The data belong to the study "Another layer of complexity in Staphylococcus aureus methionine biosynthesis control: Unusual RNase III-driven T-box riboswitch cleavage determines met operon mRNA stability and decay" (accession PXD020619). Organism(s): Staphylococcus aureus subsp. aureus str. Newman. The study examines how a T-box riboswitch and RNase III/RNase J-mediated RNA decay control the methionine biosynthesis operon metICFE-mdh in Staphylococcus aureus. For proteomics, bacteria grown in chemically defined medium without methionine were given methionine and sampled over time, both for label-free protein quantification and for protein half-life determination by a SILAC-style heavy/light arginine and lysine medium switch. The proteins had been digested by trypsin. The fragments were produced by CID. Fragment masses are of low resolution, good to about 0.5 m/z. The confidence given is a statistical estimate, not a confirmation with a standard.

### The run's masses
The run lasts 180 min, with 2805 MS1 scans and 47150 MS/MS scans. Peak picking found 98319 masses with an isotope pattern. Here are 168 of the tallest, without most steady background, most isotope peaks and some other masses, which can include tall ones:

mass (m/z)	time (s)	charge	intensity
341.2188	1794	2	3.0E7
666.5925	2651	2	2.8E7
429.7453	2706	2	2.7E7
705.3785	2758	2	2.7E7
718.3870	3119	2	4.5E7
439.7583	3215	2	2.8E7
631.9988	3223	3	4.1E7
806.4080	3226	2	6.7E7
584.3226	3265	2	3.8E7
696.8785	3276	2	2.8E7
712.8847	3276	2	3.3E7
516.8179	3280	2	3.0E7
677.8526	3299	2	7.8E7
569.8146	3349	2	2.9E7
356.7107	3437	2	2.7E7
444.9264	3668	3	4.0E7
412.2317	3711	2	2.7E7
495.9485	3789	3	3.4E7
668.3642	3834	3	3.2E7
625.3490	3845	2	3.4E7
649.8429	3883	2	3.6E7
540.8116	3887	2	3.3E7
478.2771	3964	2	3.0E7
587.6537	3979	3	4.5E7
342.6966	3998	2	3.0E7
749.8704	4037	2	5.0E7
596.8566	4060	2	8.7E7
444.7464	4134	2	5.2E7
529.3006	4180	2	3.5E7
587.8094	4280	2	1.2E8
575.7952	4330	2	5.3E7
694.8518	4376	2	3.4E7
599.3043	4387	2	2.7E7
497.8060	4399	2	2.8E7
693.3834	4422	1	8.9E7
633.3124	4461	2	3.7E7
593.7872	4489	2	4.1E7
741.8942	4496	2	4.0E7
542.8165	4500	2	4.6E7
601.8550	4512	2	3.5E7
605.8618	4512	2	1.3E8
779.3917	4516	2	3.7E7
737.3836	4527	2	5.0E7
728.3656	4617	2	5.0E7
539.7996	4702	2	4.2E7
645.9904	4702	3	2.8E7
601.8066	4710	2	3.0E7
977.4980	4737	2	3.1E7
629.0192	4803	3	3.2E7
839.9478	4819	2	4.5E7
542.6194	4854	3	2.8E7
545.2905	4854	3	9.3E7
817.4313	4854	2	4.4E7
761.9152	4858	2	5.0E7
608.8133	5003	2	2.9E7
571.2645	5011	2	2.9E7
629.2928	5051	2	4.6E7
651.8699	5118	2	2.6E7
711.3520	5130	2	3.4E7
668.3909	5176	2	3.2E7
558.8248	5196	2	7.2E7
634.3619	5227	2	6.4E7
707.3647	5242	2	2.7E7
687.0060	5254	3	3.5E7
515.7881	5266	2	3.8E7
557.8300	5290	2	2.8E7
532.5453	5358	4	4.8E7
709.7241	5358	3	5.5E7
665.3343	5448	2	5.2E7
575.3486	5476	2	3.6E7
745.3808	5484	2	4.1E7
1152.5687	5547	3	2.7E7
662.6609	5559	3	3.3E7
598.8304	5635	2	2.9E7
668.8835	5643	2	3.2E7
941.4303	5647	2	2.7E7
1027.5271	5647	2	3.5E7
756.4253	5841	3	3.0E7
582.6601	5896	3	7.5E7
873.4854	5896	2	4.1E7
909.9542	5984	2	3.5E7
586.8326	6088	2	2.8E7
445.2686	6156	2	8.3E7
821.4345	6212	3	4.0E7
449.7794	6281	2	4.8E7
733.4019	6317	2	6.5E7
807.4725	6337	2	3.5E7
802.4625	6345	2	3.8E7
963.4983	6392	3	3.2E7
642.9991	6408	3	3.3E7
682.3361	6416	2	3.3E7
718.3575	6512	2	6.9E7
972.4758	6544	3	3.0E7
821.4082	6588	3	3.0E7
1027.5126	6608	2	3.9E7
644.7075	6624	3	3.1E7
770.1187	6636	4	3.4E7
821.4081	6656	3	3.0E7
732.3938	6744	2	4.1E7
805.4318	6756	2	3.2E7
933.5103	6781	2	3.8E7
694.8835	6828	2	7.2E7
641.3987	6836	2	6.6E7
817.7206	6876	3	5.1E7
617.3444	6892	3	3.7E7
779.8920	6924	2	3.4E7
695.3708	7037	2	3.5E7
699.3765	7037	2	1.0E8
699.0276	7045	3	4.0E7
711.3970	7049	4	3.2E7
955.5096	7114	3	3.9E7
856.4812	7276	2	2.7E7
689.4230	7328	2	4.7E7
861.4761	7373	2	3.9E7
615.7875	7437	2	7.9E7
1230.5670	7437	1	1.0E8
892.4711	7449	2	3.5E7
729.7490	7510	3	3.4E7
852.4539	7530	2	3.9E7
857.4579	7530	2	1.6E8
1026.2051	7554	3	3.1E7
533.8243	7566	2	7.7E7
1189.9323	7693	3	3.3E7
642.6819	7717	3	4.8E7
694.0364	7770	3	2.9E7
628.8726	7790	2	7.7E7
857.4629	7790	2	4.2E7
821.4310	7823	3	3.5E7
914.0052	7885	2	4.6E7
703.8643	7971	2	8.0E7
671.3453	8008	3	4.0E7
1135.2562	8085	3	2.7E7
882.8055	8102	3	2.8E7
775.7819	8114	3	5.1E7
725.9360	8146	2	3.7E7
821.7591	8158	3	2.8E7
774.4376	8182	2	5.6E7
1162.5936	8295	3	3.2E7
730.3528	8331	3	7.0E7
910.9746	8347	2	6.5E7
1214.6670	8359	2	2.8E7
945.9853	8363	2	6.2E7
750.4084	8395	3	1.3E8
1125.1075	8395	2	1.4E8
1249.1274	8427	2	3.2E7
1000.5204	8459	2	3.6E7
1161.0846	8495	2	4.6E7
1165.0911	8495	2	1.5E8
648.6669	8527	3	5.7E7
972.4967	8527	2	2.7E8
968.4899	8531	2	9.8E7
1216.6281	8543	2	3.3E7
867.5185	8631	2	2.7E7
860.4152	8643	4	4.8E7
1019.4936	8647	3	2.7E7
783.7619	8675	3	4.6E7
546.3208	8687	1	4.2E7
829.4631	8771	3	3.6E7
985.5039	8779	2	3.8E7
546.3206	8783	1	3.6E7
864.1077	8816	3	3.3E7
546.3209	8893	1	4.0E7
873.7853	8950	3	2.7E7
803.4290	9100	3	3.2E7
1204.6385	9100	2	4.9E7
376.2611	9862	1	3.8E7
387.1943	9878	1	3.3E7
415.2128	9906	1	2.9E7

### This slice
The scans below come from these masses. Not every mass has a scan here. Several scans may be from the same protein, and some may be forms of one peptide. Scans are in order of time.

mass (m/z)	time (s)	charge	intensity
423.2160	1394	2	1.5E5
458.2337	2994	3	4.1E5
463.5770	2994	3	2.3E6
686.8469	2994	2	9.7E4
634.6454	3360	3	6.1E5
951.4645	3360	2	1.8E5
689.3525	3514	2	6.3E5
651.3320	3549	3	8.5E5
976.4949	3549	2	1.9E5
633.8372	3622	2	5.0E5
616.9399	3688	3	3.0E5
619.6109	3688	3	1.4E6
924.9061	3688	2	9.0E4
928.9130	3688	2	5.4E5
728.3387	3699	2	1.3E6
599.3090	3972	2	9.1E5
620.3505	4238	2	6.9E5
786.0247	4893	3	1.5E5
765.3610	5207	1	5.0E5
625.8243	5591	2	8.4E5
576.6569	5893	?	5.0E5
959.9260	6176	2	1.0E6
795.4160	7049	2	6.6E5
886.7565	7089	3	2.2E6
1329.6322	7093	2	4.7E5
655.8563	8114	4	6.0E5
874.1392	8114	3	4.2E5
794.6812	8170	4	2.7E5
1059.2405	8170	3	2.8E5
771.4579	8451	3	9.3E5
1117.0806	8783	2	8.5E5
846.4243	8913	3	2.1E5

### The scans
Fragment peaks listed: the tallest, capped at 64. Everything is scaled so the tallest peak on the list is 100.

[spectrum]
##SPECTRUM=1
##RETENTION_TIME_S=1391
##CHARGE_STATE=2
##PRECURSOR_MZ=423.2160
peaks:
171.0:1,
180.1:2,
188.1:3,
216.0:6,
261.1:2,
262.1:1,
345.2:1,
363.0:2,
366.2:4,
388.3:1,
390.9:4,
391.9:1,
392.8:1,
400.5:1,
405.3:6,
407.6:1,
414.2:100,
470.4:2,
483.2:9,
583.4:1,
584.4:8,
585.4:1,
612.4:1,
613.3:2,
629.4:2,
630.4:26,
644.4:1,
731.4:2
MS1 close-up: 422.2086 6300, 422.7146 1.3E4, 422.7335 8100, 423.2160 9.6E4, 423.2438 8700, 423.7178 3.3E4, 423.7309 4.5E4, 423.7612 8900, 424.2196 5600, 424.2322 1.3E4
Peptide: NTFGEAAK[Label:13C(6)15N(2)]
ID confidence: 60%
From: 3-oxoacyl-[acyl-carrier-protein] synthase 2 (fabF, Q5TKS0), if the peptide is right
Annotation: {"483.2": "y5", "630.4": "y6 +F", "366.2": "y7 2+ +T", "216.0": "b2 +NT", "363.0": "b3 +F", "188.1": "a2", "414.2": "p-H2O 2+"}

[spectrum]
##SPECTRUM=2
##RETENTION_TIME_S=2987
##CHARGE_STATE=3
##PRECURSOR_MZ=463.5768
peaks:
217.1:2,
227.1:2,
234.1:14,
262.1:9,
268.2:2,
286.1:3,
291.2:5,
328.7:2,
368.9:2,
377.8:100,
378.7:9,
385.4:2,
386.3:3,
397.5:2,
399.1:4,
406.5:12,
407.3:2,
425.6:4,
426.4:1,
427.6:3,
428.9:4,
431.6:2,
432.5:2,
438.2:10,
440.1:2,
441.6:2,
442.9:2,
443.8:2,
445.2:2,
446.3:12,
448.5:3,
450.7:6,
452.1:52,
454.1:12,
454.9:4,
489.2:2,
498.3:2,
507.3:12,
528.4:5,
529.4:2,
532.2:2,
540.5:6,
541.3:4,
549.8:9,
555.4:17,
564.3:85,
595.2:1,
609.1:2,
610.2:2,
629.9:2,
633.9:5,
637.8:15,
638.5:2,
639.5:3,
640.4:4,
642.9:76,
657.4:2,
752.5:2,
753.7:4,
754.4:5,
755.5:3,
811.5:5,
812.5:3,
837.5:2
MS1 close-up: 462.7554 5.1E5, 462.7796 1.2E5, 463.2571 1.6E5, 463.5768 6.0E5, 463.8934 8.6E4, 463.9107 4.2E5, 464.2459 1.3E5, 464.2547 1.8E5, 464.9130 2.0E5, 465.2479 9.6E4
Peptide: NFNIEDHIDK[Label:13C(6)15N(2)]K[Label:13C(6)15N(2)]
ID confidence: 99%
From: 3-oxoacyl-[acyl-carrier-protein] synthase 2 (fabF, Q5TKS0)
Annotation: {"291.2": "y2 +K[Label:13C(6)15N(2)]K[Label:13C(6)15N(2)]", "386.3": "y6 2+", "450.7": "y7 2+ +E", "507.3": "y8 2+ +I", "564.3": "y9 2+ +N", "637.8": "y10 2+ +F", "262.1": "b2 +NF", "489.2": "b4 +NI", "549.8": "b9 2+", "555.4": "y9-H2O 2+", "234.1": "a2", "406.5": "y3 or b10-H2O 3+"}

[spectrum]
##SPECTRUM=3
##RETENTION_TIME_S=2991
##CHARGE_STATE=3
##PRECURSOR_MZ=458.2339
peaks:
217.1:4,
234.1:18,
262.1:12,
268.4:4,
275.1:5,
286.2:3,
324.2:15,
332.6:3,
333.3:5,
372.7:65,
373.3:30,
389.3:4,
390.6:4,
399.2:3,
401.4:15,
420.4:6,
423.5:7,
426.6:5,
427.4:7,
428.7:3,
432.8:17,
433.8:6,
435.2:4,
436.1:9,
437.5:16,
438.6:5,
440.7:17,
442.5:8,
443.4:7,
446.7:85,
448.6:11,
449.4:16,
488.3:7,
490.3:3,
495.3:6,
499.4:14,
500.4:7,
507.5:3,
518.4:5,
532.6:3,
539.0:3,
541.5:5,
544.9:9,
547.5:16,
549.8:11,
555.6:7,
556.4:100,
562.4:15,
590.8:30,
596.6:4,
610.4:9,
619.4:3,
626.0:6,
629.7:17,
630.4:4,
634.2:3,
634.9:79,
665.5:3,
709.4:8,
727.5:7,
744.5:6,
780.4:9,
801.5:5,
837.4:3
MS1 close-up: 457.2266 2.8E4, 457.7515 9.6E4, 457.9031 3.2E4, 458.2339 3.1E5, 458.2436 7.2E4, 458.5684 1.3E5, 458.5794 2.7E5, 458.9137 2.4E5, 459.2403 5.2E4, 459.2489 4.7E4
Compared with scan 2, this peptide measures about 16.03 Da lighter. The peaks in common include that scan's b2 and b9 2+. Moved by the same mass, divided by the ion's charge: scan 2's y2 to 275.1, y8 2+ to 499.4, y9 2+ to 556.4, y10 2+ to 629.7.
Peptide: NFNIEDHIDKK
ID confidence: 95%
From: 3-oxoacyl-[acyl-carrier-protein] synthase 2 (fabF, Q5TKS0)
Annotation: {"275.1": "y2 +KK", "499.4": "y8 2+", "556.4": "y9 2+ +N", "629.7": "y10 2+ +F", "262.1": "b2 +NF", "436.1": "b7 2+", "549.8": "b9 2+ +ID", "373.3": "y3-NH3", "547.5": "y9-H2O 2+", "234.1": "a2"}

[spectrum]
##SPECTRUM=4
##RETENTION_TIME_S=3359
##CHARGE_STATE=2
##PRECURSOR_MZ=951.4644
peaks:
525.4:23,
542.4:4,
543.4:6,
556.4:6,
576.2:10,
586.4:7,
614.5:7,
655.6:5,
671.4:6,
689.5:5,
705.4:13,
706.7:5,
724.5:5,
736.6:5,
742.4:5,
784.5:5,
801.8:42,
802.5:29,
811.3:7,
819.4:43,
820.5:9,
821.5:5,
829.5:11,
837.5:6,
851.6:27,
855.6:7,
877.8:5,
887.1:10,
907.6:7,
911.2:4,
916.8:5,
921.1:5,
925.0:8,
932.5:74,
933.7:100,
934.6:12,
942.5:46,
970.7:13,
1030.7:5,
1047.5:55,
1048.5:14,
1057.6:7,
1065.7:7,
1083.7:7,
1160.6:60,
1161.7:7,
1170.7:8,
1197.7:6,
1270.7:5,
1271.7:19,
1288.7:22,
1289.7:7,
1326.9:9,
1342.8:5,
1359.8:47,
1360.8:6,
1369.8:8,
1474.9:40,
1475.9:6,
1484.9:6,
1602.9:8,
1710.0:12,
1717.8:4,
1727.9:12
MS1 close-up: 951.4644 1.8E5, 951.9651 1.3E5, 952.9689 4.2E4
Peptide: EAVKDAQLDINENTADR
ID confidence: 99%
From: 3-oxoacyl-[acyl-carrier-protein] synthase 2 (fabF, Q5TKS0)
Annotation: {"576.2": "y5", "705.4": "y6 +E", "819.4": "y7 +N", "932.5": "y8 +I", "1047.5": "y9 +D", "1160.6": "y10 +L", "1288.7": "y11 +Q", "1359.8": "y12 +A", "1474.9": "y13 +D", "1602.9": "y14 +K", "801.8": "y14 2+", "851.6": "y15 2+ +V", "887.1": "y16 2+ +A", "543.4": "b5", "614.5": "b6 +A", "742.4": "b7 +Q", "855.6": "b8 +L", "970.7": "b9 +D", "1083.7": "b10 +I", "542.4": "b10 2+", "1197.7": "b11 +N", "1326.9": "b12 +E", "1727.9": "b16", "1270.7": "y11-H2O", "1271.7": "y11-NH3", "671.4": "y12-H2O 2+", "525.4": "b5-H2O", "724.5": "b7-H2O", "837.5": "b8-H2O", "1065.7": "b10-H2O", "1710.0": "b16-H2O", "586.4": "a6", "942.5": "p-H2O 2+", "820.5": "y7 isotope", "1048.5": "y9 isotope", "1161.7": "y10 isotope", "1289.7": "y11 isotope", "1360.8": "y12 isotope", "1475.9": "y13 isotope"}

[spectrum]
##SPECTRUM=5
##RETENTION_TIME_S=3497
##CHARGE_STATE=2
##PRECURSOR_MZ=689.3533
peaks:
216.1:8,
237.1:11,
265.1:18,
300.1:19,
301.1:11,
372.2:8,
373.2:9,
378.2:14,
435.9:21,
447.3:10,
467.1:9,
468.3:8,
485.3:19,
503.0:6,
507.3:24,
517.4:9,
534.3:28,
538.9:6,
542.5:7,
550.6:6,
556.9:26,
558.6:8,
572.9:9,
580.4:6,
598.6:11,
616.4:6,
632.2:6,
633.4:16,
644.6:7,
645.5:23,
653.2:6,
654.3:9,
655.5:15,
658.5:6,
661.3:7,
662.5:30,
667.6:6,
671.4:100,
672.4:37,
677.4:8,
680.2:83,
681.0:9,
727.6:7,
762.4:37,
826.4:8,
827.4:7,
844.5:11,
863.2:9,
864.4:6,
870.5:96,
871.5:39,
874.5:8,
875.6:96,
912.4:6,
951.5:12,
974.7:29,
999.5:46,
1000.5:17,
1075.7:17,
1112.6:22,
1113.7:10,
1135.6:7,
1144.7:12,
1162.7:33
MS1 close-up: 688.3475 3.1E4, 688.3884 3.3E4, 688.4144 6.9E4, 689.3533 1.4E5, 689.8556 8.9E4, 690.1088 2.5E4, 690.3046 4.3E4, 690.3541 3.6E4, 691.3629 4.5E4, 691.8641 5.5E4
Peptide: TNSTVIEVSYEK[Label:13C(6)15N(2)]
ID confidence: 99%
From: Uncharacterized protein (NWMN_2045, A0A0H3K9S4)
Annotation: {"447.3": "y3 +YEK[Label:13C(6)15N(2)]", "534.3": "y4 +S", "633.4": "y5 +V", "762.4": "y6 +E", "875.6": "y7 +I", "974.7": "y8 +V", "1075.7": "y9 +T", "1162.7": "y10 +S", "216.1": "b2 +TN", "844.5": "b8", "517.4": "y4-NH3", "1144.7": "y10-H2O", "572.9": "y10-H2O 2+", "485.3": "b5-H2O", "727.6": "b7-H2O", "826.4": "b8-H2O", "680.2": "p-H2O 2+"}

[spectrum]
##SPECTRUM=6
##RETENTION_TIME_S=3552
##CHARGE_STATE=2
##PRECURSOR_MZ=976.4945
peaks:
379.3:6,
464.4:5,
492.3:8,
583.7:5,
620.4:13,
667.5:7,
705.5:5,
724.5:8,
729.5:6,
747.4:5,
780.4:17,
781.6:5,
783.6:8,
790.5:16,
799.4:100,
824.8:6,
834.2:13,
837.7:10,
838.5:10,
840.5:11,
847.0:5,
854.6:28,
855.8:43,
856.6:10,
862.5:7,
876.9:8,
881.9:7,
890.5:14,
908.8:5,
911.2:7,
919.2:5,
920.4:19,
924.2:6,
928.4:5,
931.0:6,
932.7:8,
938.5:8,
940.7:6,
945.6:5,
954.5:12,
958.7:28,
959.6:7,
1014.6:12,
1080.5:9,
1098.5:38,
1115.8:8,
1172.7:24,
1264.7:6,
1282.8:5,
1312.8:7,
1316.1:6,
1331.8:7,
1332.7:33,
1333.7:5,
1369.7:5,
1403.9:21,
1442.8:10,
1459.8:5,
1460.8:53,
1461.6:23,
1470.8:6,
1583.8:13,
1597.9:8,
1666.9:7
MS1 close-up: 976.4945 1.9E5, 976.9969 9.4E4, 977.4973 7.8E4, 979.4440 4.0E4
Peptide: LQLHGAC[Carbamidomethyl]GTC[Carbamidomethyl]PSSTITLK[Label:13C(6)15N(2)]
ID confidence: 99%
From: Uncharacterized protein (NWMN_0807, A0A0H3K7R0)
Annotation: {"583.7": "y5", "854.6": "y8 +PSS", "1014.6": "y9 +C[Carbamidomethyl]", "1115.8": "y10 +T", "1172.7": "y11 +G", "1332.7": "y12 +C[Carbamidomethyl]", "1403.9": "y13 +A", "1460.8": "y14 +G", "1597.9": "y15 +H", "799.4": "y15 2+", "855.8": "y16 2+ +L", "492.3": "b4", "620.4": "b6 +GA", "780.4": "b7 +C[Carbamidomethyl]", "938.5": "b9 +GT", "1098.5": "b10 +C[Carbamidomethyl]", "1282.8": "b12 +PS", "1369.7": "b13 +S", "1470.8": "b14 +T", "1583.8": "b15 +I", "790.5": "y15-H2O 2+", "847.0": "y16-H2O 2+", "1080.5": "b10-H2O", "1264.7": "b12-H2O", "1666.9": "b16-H2O", "837.7": "y8-NH3 or b8", "920.4": "y17 2+ or b9-H2O", "781.6": "b7 isotope", "1333.7": "y12 isotope", "1461.6": "y14 isotope"}

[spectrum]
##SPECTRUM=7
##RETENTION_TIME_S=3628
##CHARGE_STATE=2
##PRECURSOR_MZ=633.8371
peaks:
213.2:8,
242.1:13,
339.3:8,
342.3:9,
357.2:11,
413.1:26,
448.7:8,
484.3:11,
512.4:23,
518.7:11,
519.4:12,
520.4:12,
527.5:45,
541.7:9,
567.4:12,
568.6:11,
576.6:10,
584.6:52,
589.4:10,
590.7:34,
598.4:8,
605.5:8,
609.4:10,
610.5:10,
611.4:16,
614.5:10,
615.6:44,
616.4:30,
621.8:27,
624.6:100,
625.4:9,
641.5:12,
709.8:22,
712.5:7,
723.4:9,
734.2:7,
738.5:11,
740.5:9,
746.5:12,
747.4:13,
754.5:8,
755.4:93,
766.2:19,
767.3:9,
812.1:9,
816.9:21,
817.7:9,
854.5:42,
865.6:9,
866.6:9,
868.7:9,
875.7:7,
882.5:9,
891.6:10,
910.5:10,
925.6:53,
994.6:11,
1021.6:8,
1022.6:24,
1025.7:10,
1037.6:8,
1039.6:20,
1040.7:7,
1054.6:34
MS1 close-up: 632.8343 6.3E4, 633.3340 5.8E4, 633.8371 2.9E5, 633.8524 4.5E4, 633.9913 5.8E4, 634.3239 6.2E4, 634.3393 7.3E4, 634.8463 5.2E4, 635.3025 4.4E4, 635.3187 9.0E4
Peptide: VLEAVNNGLDGR[Label:13C(6)15N(4)]
ID confidence: 99%
From: Putative long chain fatty acid-CoA ligase VraA (NWMN_0123, A0A0H3K687)
Annotation: {"242.1": "y2 +GR[Label:13C(6)15N(4)]", "357.2": "y3 +D", "527.5": "y5 +GL", "641.5": "y6 +N", "755.4": "y7 +N", "854.5": "y8 +V", "925.6": "y9 +A", "1054.6": "y10 +E", "584.6": "y11 2+ +L", "213.2": "b2 +VL", "342.3": "b3 +E", "512.4": "b5 +AV", "740.5": "b7 +NN", "910.5": "b9 +GL", "1025.7": "b10 +D", "1037.6": "y10-NH3", "609.4": "b6-NH3", "723.4": "b7-NH3", "484.3": "a5", "598.4": "a6", "712.5": "a7", "882.5": "a9", "624.6": "p-H2O 2+"}

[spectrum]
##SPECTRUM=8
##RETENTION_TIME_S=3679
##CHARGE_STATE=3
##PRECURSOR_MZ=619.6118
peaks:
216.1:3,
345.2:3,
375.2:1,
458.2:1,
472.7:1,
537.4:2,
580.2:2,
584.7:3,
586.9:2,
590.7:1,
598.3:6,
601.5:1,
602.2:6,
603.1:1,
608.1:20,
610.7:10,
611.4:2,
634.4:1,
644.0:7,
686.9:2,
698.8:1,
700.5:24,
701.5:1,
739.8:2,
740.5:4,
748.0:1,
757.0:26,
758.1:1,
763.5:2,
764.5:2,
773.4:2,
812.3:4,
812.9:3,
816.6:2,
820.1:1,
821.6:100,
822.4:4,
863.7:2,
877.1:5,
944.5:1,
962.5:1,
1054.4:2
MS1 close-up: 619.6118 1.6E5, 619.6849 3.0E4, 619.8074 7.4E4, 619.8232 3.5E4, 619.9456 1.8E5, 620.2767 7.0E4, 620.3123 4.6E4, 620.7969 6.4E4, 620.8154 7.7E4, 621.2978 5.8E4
Peptide: SQEILNVEGMSC[Carbamidomethyl]GHC[Carbamidomethyl]K[Label:13C(6)15N(2)]
ID confidence: 90%
From: Copper chaperone CopZ (copZ, A6QK48)
Annotation: {"586.9": "y10 2+", "644.0": "y11 2+ +N", "700.5": "y12 2+ +L", "757.0": "y13 2+ +I", "821.6": "y14 2+ +E", "216.1": "b2 +SQ", "345.2": "b3 +E", "812.3": "y14-H2O 2+"}

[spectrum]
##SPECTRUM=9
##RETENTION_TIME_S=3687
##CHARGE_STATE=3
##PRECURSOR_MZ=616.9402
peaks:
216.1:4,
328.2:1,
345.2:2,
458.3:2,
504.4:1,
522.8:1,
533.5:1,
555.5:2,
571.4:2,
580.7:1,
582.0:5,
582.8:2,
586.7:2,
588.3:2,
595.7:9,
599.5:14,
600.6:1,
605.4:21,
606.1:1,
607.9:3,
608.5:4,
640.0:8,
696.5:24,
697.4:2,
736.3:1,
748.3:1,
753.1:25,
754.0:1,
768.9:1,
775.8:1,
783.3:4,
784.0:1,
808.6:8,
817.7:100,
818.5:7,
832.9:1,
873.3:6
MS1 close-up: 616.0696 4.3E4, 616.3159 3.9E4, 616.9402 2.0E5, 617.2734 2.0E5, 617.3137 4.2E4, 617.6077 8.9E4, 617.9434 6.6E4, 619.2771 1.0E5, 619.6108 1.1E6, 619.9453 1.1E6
Relative to scan 8, the neutral mass is about 8.01 Da lighter. The peaks in common include scan 8's b2 and b3. Moved by the same mass, divided by the ion's charge: that scan's y11 2+ to 640.0, y12 2+ to 696.5, y13 2+ to 753.1, y14 2+ to 817.7.
Peptide: SQEILNVEGMSC[Carbamidomethyl]GHC[Carbamidomethyl]K
ID confidence: 90%
From: Copper chaperone CopZ (copZ, A6QK48)
Annotation: {"640.0": "y11 2+", "696.5": "y12 2+ +L", "753.1": "y13 2+ +I", "817.7": "y14 2+ +E", "216.1": "b2 +SQ", "345.2": "b3 +E", "808.6": "y14-H2O 2+"}

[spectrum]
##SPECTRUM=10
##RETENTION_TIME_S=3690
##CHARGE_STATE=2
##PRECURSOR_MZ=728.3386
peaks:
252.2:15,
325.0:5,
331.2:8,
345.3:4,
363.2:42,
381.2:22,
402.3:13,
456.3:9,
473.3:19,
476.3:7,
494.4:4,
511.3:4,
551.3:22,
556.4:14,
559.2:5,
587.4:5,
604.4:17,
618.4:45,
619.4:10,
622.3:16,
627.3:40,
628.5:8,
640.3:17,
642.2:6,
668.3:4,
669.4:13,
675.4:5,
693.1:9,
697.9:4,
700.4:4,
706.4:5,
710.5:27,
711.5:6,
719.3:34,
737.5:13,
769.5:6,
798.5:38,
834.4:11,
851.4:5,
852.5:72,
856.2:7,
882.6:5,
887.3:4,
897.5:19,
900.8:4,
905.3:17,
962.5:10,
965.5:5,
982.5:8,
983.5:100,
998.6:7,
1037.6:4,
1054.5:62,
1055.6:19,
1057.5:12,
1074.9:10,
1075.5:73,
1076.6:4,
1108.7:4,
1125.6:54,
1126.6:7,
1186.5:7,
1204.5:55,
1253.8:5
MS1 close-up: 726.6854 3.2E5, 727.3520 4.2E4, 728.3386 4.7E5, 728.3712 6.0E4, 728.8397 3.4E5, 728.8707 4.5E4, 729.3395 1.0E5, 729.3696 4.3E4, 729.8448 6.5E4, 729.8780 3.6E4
Peptide: AMQAAMDDAGIEPK[Label:13C(6)15N(2)]
ID confidence: 99%
From: 3-oxoacyl-[acyl-carrier-protein] synthase 2 (fabF, Q5TKS0)
Annotation: {"252.2": "y2 +PK[Label:13C(6)15N(2)]", "381.2": "y3 +E", "494.4": "y4 +I", "551.3": "y5 +G", "622.3": "y6 +A", "737.5": "y7 +D", "852.5": "y8 +D", "983.5": "y9 +M", "1054.5": "y10 +A", "1125.6": "y11 +A", "1253.8": "y12 +Q", "627.3": "y12 2+", "693.1": "y13 2+ +M", "331.2": "b3 +AMQ", "402.3": "b4 +A", "473.3": "b5 +A", "834.4": "b8 +MDD", "905.3": "b9 +A", "962.5": "b10 +G", "1075.5": "b11 +I", "1204.5": "b12 +E", "363.2": "y3-H2O", "476.3": "y4-H2O", "965.5": "y9-H2O", "456.3": "b5-NH3", "587.4": "b6-NH3", "887.3": "b9-H2O", "1057.5": "b11-H2O", "1186.5": "b12-H2O", "604.4": "b6 or y6-H2O", "1055.6": "y10 isotope", "1076.6": "b11 isotope", "1126.6": "y11 isotope"}

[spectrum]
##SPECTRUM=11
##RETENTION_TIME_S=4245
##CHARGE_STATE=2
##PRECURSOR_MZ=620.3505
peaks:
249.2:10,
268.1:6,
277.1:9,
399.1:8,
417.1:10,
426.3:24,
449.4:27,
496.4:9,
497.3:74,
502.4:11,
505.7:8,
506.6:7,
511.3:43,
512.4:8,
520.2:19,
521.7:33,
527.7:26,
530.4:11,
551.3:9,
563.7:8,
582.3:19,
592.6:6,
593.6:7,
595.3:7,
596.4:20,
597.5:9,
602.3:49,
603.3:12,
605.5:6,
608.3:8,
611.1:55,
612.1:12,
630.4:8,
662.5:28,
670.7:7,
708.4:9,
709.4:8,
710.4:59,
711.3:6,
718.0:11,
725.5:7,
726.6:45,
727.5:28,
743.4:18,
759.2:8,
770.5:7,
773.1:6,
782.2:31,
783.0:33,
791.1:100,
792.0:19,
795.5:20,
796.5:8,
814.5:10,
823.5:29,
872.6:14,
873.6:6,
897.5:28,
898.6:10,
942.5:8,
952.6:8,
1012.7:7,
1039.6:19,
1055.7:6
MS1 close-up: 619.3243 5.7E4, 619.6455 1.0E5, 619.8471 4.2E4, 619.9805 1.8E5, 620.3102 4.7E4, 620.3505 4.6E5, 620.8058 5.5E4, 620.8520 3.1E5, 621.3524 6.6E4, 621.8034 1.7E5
Peptide: LSSELNVAQLR[Label:13C(6)15N(4)]
ID confidence: 99%
From: Putative long chain fatty acid-CoA ligase VraA (NWMN_0123, A0A0H3K687)
Annotation: {"426.3": "y3 +QLR[Label:13C(6)15N(4)]", "497.3": "y4 +A", "596.4": "y5 +V", "710.4": "y6 +N", "823.5": "y7 +L", "952.6": "y8 +E", "1039.6": "y9 +S", "520.2": "y9 2+", "417.1": "b4", "530.4": "b5 +L", "743.4": "b7 +NV", "814.5": "b8 +A", "942.5": "b9 +Q", "1055.7": "b10 +L", "399.1": "b4-H2O", "725.5": "b7-H2O", "611.1": "p-H2O 2+", "597.5": "y5 isotope", "711.3": "y6 isotope"}

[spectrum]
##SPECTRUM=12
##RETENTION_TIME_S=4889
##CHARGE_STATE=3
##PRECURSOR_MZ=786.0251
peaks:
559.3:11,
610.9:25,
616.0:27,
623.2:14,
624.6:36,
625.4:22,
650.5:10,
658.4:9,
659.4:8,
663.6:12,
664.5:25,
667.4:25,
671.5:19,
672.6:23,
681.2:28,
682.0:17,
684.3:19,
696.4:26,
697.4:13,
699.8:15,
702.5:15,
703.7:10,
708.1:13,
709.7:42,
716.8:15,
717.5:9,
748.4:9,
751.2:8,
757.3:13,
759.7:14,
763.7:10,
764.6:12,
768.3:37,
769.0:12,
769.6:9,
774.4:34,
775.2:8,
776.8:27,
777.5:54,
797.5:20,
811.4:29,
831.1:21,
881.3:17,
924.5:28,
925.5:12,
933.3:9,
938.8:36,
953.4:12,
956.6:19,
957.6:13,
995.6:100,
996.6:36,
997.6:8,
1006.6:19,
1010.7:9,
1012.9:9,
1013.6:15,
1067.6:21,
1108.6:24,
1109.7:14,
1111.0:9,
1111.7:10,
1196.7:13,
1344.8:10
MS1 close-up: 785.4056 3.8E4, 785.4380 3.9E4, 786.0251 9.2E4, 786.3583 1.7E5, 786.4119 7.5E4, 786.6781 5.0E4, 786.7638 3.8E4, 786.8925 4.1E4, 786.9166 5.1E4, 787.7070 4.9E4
Peptide: NDDK[Label:13C(6)15N(2)]DNQDASHIALDSNYFR[Label:13C(6)15N(4)]
ID confidence: 99%
From: Putative long chain fatty acid-CoA ligase VraA (NWMN_0123, A0A0H3K687)
Annotation: {"696.4": "y5", "811.4": "y6 +D", "924.5": "y7 +L", "995.6": "y8 +A", "1108.6": "y9 +I", "702.5": "y12 2+ +ASH", "881.3": "y15 2+ +NQD", "938.8": "y16 2+ +D", "1006.6": "y17 2+ +K[Label:13C(6)15N(2)]", "709.7": "y18 3+ +D", "953.4": "b8", "624.6": "b11 2+ +ASH", "716.8": "b13 2+ +IA", "831.1": "b15 2+ +LD", "708.1": "b13-H2O 2+", "697.4": "y5 isotope", "925.5": "y7 isotope", "996.6": "y8 isotope", "1109.7": "y9 isotope"}

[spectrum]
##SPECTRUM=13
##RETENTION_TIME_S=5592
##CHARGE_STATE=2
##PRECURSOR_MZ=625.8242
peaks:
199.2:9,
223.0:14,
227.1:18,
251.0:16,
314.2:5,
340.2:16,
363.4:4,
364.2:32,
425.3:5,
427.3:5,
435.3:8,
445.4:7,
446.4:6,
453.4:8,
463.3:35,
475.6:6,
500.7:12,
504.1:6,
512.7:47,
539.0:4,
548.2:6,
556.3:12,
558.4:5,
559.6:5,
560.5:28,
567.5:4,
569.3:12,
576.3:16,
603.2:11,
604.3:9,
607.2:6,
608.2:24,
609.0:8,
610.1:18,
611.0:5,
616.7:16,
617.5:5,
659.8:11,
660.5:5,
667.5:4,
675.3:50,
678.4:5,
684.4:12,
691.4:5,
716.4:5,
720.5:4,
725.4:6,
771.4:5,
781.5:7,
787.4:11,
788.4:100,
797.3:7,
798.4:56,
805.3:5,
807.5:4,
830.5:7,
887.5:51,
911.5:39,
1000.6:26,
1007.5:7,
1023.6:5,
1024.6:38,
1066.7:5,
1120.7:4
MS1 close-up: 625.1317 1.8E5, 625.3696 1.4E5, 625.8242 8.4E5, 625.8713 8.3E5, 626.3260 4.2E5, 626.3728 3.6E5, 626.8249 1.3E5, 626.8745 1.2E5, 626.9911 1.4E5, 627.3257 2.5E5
Peptide: SYLVIDNFNR[Label:13C(6)15N(4)]
ID confidence: 99%
From: Uncharacterized protein (NWMN_2045, A0A0H3K9S4)
Annotation: {"560.5": "y4", "675.3": "y5 +D", "788.4": "y6 +I", "887.5": "y7 +V", "1000.6": "y8 +L", "500.7": "y8 2+", "251.0": "b2 +SY", "364.2": "b3 +L", "463.3": "b4 +V", "576.3": "b5 +I", "691.4": "b6 +D", "805.3": "b7 +N", "771.4": "y6-NH3", "445.4": "b4-H2O", "558.4": "b5-H2O", "787.4": "b7-H2O", "223.0": "a2", "435.3": "a4", "616.7": "p-H2O 2+"}

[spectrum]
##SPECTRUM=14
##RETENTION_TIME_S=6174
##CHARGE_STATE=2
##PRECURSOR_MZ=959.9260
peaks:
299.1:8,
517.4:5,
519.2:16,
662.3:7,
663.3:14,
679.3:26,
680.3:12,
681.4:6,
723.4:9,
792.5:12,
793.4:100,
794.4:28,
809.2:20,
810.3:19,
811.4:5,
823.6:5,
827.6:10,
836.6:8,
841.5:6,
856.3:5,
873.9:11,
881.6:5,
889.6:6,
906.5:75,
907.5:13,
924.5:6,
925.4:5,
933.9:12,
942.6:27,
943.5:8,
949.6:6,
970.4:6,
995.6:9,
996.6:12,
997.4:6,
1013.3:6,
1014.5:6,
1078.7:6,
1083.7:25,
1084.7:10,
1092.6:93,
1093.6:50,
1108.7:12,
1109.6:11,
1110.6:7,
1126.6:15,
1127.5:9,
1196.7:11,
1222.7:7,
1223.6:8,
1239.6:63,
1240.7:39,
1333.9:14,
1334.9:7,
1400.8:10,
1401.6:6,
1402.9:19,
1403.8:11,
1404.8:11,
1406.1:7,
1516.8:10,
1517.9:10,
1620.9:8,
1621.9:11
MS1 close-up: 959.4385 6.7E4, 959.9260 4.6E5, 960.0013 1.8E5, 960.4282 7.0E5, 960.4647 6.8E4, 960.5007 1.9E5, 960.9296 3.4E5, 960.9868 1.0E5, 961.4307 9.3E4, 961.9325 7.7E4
Peptide: TAETNYFWLNC[Carbamidomethyl]GYNR[Label:13C(6)15N(4)]
ID confidence: 99%
From: Uncharacterized protein (NWMN_2045, A0A0H3K9S4)
Annotation: {"299.1": "y2 +NR[Label:13C(6)15N(4)]", "519.2": "y4 +GY", "679.3": "y5 +C[Carbamidomethyl]", "793.4": "y6 +N", "906.5": "y7 +L", "1092.6": "y8 +W", "1239.6": "y9 +F", "1402.9": "y10 +Y", "1516.8": "y11 +N", "873.9": "y13 2+ +ET", "517.4": "b5", "827.6": "b7 +YF", "1126.6": "b9 +WL", "1400.8": "b11 +NC[Carbamidomethyl]", "889.6": "y7-NH3", "663.3": "b6-NH3", "995.6": "b8-H2O", "1108.7": "b9-H2O", "1223.6": "b10-NH3", "680.3": "y5 isotope", "794.4": "y6 isotope", "907.5": "y7 isotope", "1093.6": "y8 isotope", "1127.5": "b9 isotope", "1401.6": "b11 isotope", "1403.8": "y10 isotope", "1517.9": "y11 isotope"}

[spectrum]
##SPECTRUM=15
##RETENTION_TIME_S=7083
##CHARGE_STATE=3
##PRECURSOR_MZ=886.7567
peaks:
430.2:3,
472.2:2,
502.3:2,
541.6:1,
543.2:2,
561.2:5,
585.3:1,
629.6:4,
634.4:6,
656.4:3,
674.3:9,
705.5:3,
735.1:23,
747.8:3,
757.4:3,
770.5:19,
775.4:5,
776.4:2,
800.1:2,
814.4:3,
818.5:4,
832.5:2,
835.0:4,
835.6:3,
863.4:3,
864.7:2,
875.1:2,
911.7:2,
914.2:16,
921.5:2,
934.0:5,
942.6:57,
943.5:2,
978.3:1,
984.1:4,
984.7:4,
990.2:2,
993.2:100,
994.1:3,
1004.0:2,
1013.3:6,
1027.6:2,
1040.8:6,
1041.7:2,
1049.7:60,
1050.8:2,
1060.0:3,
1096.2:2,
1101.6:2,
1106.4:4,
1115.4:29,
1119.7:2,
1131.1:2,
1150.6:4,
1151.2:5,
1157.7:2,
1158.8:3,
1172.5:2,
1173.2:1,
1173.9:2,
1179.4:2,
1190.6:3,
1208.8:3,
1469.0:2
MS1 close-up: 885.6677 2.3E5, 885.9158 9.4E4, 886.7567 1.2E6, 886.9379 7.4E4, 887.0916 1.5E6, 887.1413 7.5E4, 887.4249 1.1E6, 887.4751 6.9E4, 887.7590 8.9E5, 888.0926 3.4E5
Peptide: GDADAMITGGTEAPITHMAIAGFSASR[Label:13C(6)15N(4)]
ID confidence: 99%
From: 3-oxoacyl-[acyl-carrier-protein] synthase 2 (fabF, Q5TKS0)
Annotation: {"634.4": "y6", "705.5": "y7 +A", "818.5": "y8 +I", "1157.7": "y11 +HMA", "735.1": "y14 2+ +PIT", "770.5": "y15 2+ +A", "835.0": "y16 2+ +E", "914.2": "y18 2+ +GT", "942.6": "y19 2+ +G", "993.2": "y20 2+ +T", "1049.7": "y21 2+ +I", "1150.6": "y23 2+ +AM", "561.2": "b6", "674.3": "b7 +I", "775.4": "b8 +T", "1190.6": "b13", "984.1": "y20-H2O 2+", "543.2": "b6-H2O", "757.4": "b8-H2O", "814.4": "b9-H2O", "1115.4": "y22 2+ or b23 2+", "776.4": "b8 isotope"}

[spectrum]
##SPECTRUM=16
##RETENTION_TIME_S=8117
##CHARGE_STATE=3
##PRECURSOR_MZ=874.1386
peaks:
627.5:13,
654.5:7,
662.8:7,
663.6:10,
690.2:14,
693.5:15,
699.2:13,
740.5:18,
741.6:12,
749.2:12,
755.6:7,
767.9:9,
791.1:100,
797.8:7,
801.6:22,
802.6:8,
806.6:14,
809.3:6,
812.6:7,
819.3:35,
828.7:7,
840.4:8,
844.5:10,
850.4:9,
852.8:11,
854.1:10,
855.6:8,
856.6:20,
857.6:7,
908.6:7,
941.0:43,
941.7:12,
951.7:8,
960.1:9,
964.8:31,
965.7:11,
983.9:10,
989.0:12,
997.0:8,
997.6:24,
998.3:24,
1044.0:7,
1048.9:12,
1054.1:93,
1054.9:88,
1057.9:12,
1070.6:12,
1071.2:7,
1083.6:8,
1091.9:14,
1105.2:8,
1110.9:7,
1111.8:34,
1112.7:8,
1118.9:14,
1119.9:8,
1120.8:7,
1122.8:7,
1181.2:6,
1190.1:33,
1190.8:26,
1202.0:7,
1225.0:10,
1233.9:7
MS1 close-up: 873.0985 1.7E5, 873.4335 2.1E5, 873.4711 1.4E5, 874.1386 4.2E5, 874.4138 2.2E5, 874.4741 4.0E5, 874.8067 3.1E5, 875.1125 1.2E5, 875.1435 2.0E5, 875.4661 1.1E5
Peptide: SMTGHLLGATGGIEAIFSALSIK[Label:13C(6)15N(2)]DSK[Label:13C(6)15N(2)]
ID confidence: 99%
From: 3-oxoacyl-[acyl-carrier-protein] synthase 2 (fabF, Q5TKS0)
Annotation: {"693.5": "y6", "806.6": "y7 +L", "1111.8": "y10 +FSA", "941.0": "y19 2+", "997.6": "y20 2+ +L", "1054.1": "y21 2+ +L", "1122.8": "y22 2+ +H", "1202.0": "y24 2+ +TG", "627.5": "b6", "740.5": "b7 +L", "1083.6": "b12", "663.6": "b14 2+ +IE", "699.2": "b15 2+ +A", "1190.1": "b24 2+", "1233.9": "b25 2+ +S", "951.7": "b10-H2O", "654.5": "b14-H2O 2+", "690.2": "b15-H2O 2+", "964.8": "b20 2+ or y9", "1225.0": "y11 or b25-H2O 2+", "1112.7": "y10 isotope"}

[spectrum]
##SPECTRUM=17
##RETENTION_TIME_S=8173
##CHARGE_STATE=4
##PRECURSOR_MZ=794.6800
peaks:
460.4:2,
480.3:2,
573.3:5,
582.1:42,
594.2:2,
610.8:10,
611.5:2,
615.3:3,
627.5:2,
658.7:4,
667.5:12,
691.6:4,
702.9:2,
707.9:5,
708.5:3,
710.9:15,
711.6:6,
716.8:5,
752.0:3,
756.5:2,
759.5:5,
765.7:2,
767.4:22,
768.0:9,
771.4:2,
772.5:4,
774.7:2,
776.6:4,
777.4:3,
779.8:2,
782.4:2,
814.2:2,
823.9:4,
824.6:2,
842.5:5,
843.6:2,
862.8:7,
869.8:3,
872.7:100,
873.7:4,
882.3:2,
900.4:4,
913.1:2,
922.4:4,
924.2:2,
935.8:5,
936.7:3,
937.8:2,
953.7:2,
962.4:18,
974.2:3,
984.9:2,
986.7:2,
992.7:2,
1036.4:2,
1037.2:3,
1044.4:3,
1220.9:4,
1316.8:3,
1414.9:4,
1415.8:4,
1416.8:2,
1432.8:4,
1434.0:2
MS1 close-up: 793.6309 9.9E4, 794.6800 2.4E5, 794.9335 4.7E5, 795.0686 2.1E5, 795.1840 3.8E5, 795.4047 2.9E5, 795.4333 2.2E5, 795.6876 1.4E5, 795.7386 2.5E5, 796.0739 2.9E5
Peptide: QYWLSQFK[Label:13C(6)15N(2)]DEVPILSLPTDYVR[Label:13C(6)15N(4)]PNIK[Label:13C(6)15N(2)]
ID confidence: 99%
From: Putative long chain fatty acid-CoA ligase VraA (NWMN_0123, A0A0H3K687)
Annotation: {"1220.9": "y10", "610.8": "y10 2+", "710.9": "y12 2+ +SL", "767.4": "y13 2+ +L", "823.9": "y14 2+ +I", "872.7": "y15 2+ +P", "582.1": "y15 3+", "986.7": "y17 2+ +EV", "962.4": "y24 3+", "1432.8": "b11", "573.3": "b4-H2O", "667.5": "b10 2+ or y11 2+", "1434.0": "b11 isotope"}

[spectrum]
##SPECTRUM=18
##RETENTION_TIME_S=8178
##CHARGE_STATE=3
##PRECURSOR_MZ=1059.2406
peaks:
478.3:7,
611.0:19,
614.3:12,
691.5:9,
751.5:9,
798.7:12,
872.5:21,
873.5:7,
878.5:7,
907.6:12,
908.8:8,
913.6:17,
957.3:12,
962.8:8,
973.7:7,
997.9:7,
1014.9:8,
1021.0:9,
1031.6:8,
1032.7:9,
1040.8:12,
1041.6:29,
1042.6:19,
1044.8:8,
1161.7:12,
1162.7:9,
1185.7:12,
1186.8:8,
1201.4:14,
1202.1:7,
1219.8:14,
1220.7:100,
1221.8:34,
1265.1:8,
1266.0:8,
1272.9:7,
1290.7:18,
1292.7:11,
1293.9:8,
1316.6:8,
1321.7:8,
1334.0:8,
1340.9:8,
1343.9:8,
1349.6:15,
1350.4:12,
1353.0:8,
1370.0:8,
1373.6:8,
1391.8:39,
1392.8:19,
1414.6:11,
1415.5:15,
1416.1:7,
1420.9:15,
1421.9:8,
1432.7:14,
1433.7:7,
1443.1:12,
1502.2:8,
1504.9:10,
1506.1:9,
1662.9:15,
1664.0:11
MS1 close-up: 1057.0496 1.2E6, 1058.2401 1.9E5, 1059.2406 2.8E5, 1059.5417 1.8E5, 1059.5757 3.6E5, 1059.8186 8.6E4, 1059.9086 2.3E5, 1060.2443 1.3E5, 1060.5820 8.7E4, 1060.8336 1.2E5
Same neutral mass as scan 17, at another charge and at about the same time. The peaks in common include that scan's b11, y10, y10 2+ and y15 2+.
Peptide: QYWLSQFK[Label:13C(6)15N(2)]DEVPILSLPTDYVR[Label:13C(6)15N(4)]PNIK[Label:13C(6)15N(2)]
ID confidence: 90%
From: Putative long chain fatty acid-CoA ligase VraA (NWMN_0123, A0A0H3K687)
Annotation: {"907.6": "y7", "1220.7": "y10 +PTD", "611.0": "y10 2+", "1334.0": "y11 +L", "1420.9": "y12 +S", "872.5": "y15 2+ +PIL", "1185.7": "y20 2+", "1443.1": "y24 2+", "478.3": "b3 +QYW", "1432.7": "b11", "878.5": "b14 2+ +PIL", "1266.0": "b21 2+", "1414.6": "b11-H2O", "1316.6": "b10-NH3 or y11-NH3", "1349.6": "b22 2+ or y23 2+", "1221.8": "y10 isotope", "1421.9": "y12 isotope", "1433.7": "b11 isotope"}

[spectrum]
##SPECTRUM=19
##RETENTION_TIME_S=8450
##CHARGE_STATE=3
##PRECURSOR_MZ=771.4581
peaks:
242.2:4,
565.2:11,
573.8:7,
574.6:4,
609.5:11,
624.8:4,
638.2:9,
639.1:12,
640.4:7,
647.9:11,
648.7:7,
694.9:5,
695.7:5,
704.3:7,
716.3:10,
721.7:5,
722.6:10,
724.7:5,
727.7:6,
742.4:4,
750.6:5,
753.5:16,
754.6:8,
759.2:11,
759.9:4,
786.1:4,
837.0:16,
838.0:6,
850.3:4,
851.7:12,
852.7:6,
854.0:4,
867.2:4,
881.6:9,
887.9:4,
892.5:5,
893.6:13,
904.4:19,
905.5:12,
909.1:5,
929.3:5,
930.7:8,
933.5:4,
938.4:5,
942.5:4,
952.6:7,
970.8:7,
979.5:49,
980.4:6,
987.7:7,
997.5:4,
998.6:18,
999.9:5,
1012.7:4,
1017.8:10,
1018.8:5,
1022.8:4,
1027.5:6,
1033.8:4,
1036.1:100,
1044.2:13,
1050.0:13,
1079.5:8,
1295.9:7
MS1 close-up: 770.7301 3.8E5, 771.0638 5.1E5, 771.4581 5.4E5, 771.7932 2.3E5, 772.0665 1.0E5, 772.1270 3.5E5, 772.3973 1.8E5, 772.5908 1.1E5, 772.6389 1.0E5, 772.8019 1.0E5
Peptide: LQIGDLLQK[Label:13C(6)15N(2)]PTVFELAQAIAK[Label:13C(6)15N(2)]
ID confidence: 99%
From: Putative long chain fatty acid-CoA ligase VraA (NWMN_0123, A0A0H3K687)
Annotation: {"609.5": "y6", "722.6": "y7 +L", "851.7": "y8 +E", "998.6": "y9 +F", "1295.9": "y12 +PTV", "716.3": "y13 2+ +K[Label:13C(6)15N(2)]", "837.0": "y15 2+ +LQ", "893.6": "y16 2+ +L", "979.5": "y18 2+ +GD", "1036.1": "y19 2+ +I", "242.2": "b2 +LQ", "640.4": "b6", "753.5": "b7 +L", "881.6": "b8 +Q", "1017.8": "b9 +K[Label:13C(6)15N(2)]", "987.7": "b18 2+", "1044.2": "b19 2+ +I", "754.6": "b7 isotope", "1018.8": "b9 isotope"}

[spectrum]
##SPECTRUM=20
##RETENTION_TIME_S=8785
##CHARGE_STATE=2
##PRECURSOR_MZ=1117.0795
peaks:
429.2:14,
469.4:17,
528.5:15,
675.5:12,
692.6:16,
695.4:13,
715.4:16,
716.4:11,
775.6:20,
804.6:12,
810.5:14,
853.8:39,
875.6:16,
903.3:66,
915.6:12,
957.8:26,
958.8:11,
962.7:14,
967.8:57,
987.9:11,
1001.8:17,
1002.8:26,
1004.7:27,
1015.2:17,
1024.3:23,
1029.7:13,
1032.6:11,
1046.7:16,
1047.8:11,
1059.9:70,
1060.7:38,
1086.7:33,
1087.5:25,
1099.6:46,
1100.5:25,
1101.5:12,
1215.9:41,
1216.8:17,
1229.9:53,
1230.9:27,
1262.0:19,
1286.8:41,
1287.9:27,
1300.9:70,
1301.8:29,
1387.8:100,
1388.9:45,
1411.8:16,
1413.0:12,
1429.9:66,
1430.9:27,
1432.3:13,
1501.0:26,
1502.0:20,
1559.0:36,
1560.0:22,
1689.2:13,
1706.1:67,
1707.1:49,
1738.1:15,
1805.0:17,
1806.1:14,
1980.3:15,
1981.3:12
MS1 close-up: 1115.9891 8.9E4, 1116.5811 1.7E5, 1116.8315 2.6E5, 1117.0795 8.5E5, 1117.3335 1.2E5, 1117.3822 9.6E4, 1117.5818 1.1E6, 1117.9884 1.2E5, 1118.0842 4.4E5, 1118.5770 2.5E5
Peptide: ETLFNQITAEEFDLISGLGK[Label:13C(6)15N(2)]
ID confidence: 99%
From: Uncharacterized protein (NWMN_2045, A0A0H3K9S4)
Annotation: {"469.4": "y5", "695.4": "y7 +LI", "810.5": "y8 +D", "957.8": "y9 +F", "1086.7": "y10 +E", "1215.9": "y11 +E", "1286.8": "y12 +A", "1387.8": "y13 +T", "1501.0": "y14 +I", "715.4": "b6-H2O", "1001.8": "b9-NH3", "958.8": "y9 isotope", "1087.5": "y10 isotope", "1216.8": "y11 isotope", "1287.9": "y12 isotope", "1388.9": "y13 isotope", "1502.0": "y14 isotope"}

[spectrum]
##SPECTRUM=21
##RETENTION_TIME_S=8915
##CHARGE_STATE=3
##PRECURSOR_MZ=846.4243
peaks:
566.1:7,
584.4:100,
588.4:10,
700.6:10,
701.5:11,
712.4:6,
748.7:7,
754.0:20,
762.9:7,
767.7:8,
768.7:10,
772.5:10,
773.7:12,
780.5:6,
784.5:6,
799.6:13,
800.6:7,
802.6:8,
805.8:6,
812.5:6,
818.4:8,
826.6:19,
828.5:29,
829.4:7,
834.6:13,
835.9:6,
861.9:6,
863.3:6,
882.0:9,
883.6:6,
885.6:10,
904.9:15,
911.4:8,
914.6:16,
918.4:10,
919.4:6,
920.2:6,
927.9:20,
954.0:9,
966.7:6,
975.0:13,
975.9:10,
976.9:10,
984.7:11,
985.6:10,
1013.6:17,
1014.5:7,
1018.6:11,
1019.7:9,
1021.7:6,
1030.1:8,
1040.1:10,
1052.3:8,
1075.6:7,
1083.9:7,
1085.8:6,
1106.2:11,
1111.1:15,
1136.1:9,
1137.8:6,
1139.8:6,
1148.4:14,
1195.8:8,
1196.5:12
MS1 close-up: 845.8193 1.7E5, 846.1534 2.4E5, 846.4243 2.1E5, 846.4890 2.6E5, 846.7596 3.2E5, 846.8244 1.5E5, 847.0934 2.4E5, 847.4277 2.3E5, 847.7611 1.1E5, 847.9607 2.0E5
Peptide: VYSEPSNEIEQTFVDVFGEVLK[Label:13C(6)15N(2)]
ID confidence: 90%
From: Putative long chain fatty acid-CoA ligase VraA (NWMN_0123, A0A0H3K687)
Annotation: {"700.6": "y6", "799.6": "y7 +V", "914.6": "y8 +D", "1013.6": "y9 +V", "1030.1": "y18 2+", "1148.4": "b10", "762.9": "b13 2+ +QTF", "812.5": "b14 2+ +V", "800.6": "y7 isotope", "1014.5": "y9 isotope"}

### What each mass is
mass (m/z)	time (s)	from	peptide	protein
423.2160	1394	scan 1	NTFGEAAK[Label:13C(6)15N(2)] (uncertain)	fabF, if the peptide is right
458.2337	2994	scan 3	NFNIEDHIDKK	fabF
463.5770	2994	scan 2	NFNIEDHIDK[Label:13C(6)15N(2)]K[Label:13C(6)15N(2)]	fabF
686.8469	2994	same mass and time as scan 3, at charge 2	NFNIEDHIDKK	fabF
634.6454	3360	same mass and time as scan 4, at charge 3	EAVKDAQLDINENTADR	fabF
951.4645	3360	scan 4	EAVKDAQLDINENTADR	fabF
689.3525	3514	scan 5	TNSTVIEVSYEK[Label:13C(6)15N(2)]	Uncharacterized protein (A0A0H3K9S4)
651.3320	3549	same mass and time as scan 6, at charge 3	LQLHGAC[Carbamidomethyl]GTC[Carbamidomethyl]PSSTITLK[Label:13C(6)15N(2)]	Uncharacterized protein (A0A0H3K7R0)
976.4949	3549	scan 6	LQLHGAC[Carbamidomethyl]GTC[Carbamidomethyl]PSSTITLK[Label:13C(6)15N(2)]	Uncharacterized protein (A0A0H3K7R0)
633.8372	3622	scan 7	VLEAVNNGLDGR[Label:13C(6)15N(4)]	Putative long chain fatty acid-CoA ligase VraA (A0A0H3K687)
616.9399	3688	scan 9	SQEILNVEGMSC[Carbamidomethyl]GHC[Carbamidomethyl]K	copZ
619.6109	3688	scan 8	SQEILNVEGMSC[Carbamidomethyl]GHC[Carbamidomethyl]K[Label:13C(6)15N(2)]	copZ
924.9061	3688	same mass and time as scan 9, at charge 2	SQEILNVEGMSC[Carbamidomethyl]GHC[Carbamidomethyl]K	copZ
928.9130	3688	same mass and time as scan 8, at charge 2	SQEILNVEGMSC[Carbamidomethyl]GHC[Carbamidomethyl]K[Label:13C(6)15N(2)]	copZ
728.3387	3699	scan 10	AMQAAMDDAGIEPK[Label:13C(6)15N(2)]	fabF
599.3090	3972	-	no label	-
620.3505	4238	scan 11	LSSELNVAQLR[Label:13C(6)15N(4)]	Putative long chain fatty acid-CoA ligase VraA (A0A0H3K687)
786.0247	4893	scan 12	NDDK[Label:13C(6)15N(2)]DNQDASHIALDSNYFR[Label:13C(6)15N(4)]	Putative long chain fatty acid-CoA ligase VraA (A0A0H3K687)
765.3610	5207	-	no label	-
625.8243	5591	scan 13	SYLVIDNFNR[Label:13C(6)15N(4)]	Uncharacterized protein (A0A0H3K9S4)
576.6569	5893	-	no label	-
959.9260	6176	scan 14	TAETNYFWLNC[Carbamidomethyl]GYNR[Label:13C(6)15N(4)]	Uncharacterized protein (A0A0H3K9S4)
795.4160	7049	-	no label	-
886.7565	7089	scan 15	GDADAMITGGTEAPITHMAIAGFSASR[Label:13C(6)15N(4)]	fabF
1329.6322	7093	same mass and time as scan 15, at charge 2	GDADAMITGGTEAPITHMAIAGFSASR[Label:13C(6)15N(4)]	fabF
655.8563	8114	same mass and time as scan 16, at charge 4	SMTGHLLGATGGIEAIFSALSIK[Label:13C(6)15N(2)]DSK[Label:13C(6)15N(2)]	fabF
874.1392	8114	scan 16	SMTGHLLGATGGIEAIFSALSIK[Label:13C(6)15N(2)]DSK[Label:13C(6)15N(2)]	fabF
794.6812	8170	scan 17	QYWLSQFK[Label:13C(6)15N(2)]DEVPILSLPTDYVR[Label:13C(6)15N(4)]PNIK[Label:13C(6)15N(2)]	Putative long chain fatty acid-CoA ligase VraA (A0A0H3K687)
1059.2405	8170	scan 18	QYWLSQFK[Label:13C(6)15N(2)]DEVPILSLPTDYVR[Label:13C(6)15N(4)]PNIK[Label:13C(6)15N(2)]	Putative long chain fatty acid-CoA ligase VraA (A0A0H3K687)
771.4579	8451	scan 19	LQIGDLLQK[Label:13C(6)15N(2)]PTVFELAQAIAK[Label:13C(6)15N(2)]	Putative long chain fatty acid-CoA ligase VraA (A0A0H3K687)
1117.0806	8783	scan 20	ETLFNQITAEEFDLISGLGK[Label:13C(6)15N(2)]	Uncharacterized protein (A0A0H3K9S4)
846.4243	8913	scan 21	VYSEPSNEIEQTFVDVFGEVLK[Label:13C(6)15N(2)]	Putative long chain fatty acid-CoA ligase VraA (A0A0H3K687)

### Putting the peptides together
- Scans 2, 3, 4, 10, 15 and 16: 5 peptides of 3-oxoacyl-[acyl-carrier-protein] synthase 2 (fabF, Q5TKS0). These scans cover residues 50-60, 78-94, 175-201, 276-289 and 330-355 of its 403 residues. Scan 1 may belong here too.
- Scans 5, 13, 14 and 20: 4 peptides of Uncharacterized protein (NWMN_2045, A0A0H3K9S4). These scans cover residues 2-16, 115-134, 215-226 and 369-378 of its 457 residues.
- Scans 7, 11, 12, 17, 18, 19 and 21: 6 peptides of Putative long chain fatty acid-CoA ligase VraA (NWMN_0123, A0A0H3K687). These scans cover residues 166-185, 957-977, 1025-1035, 1167-1192, 1930-1951 and 2212-2223 of its 2389 residues.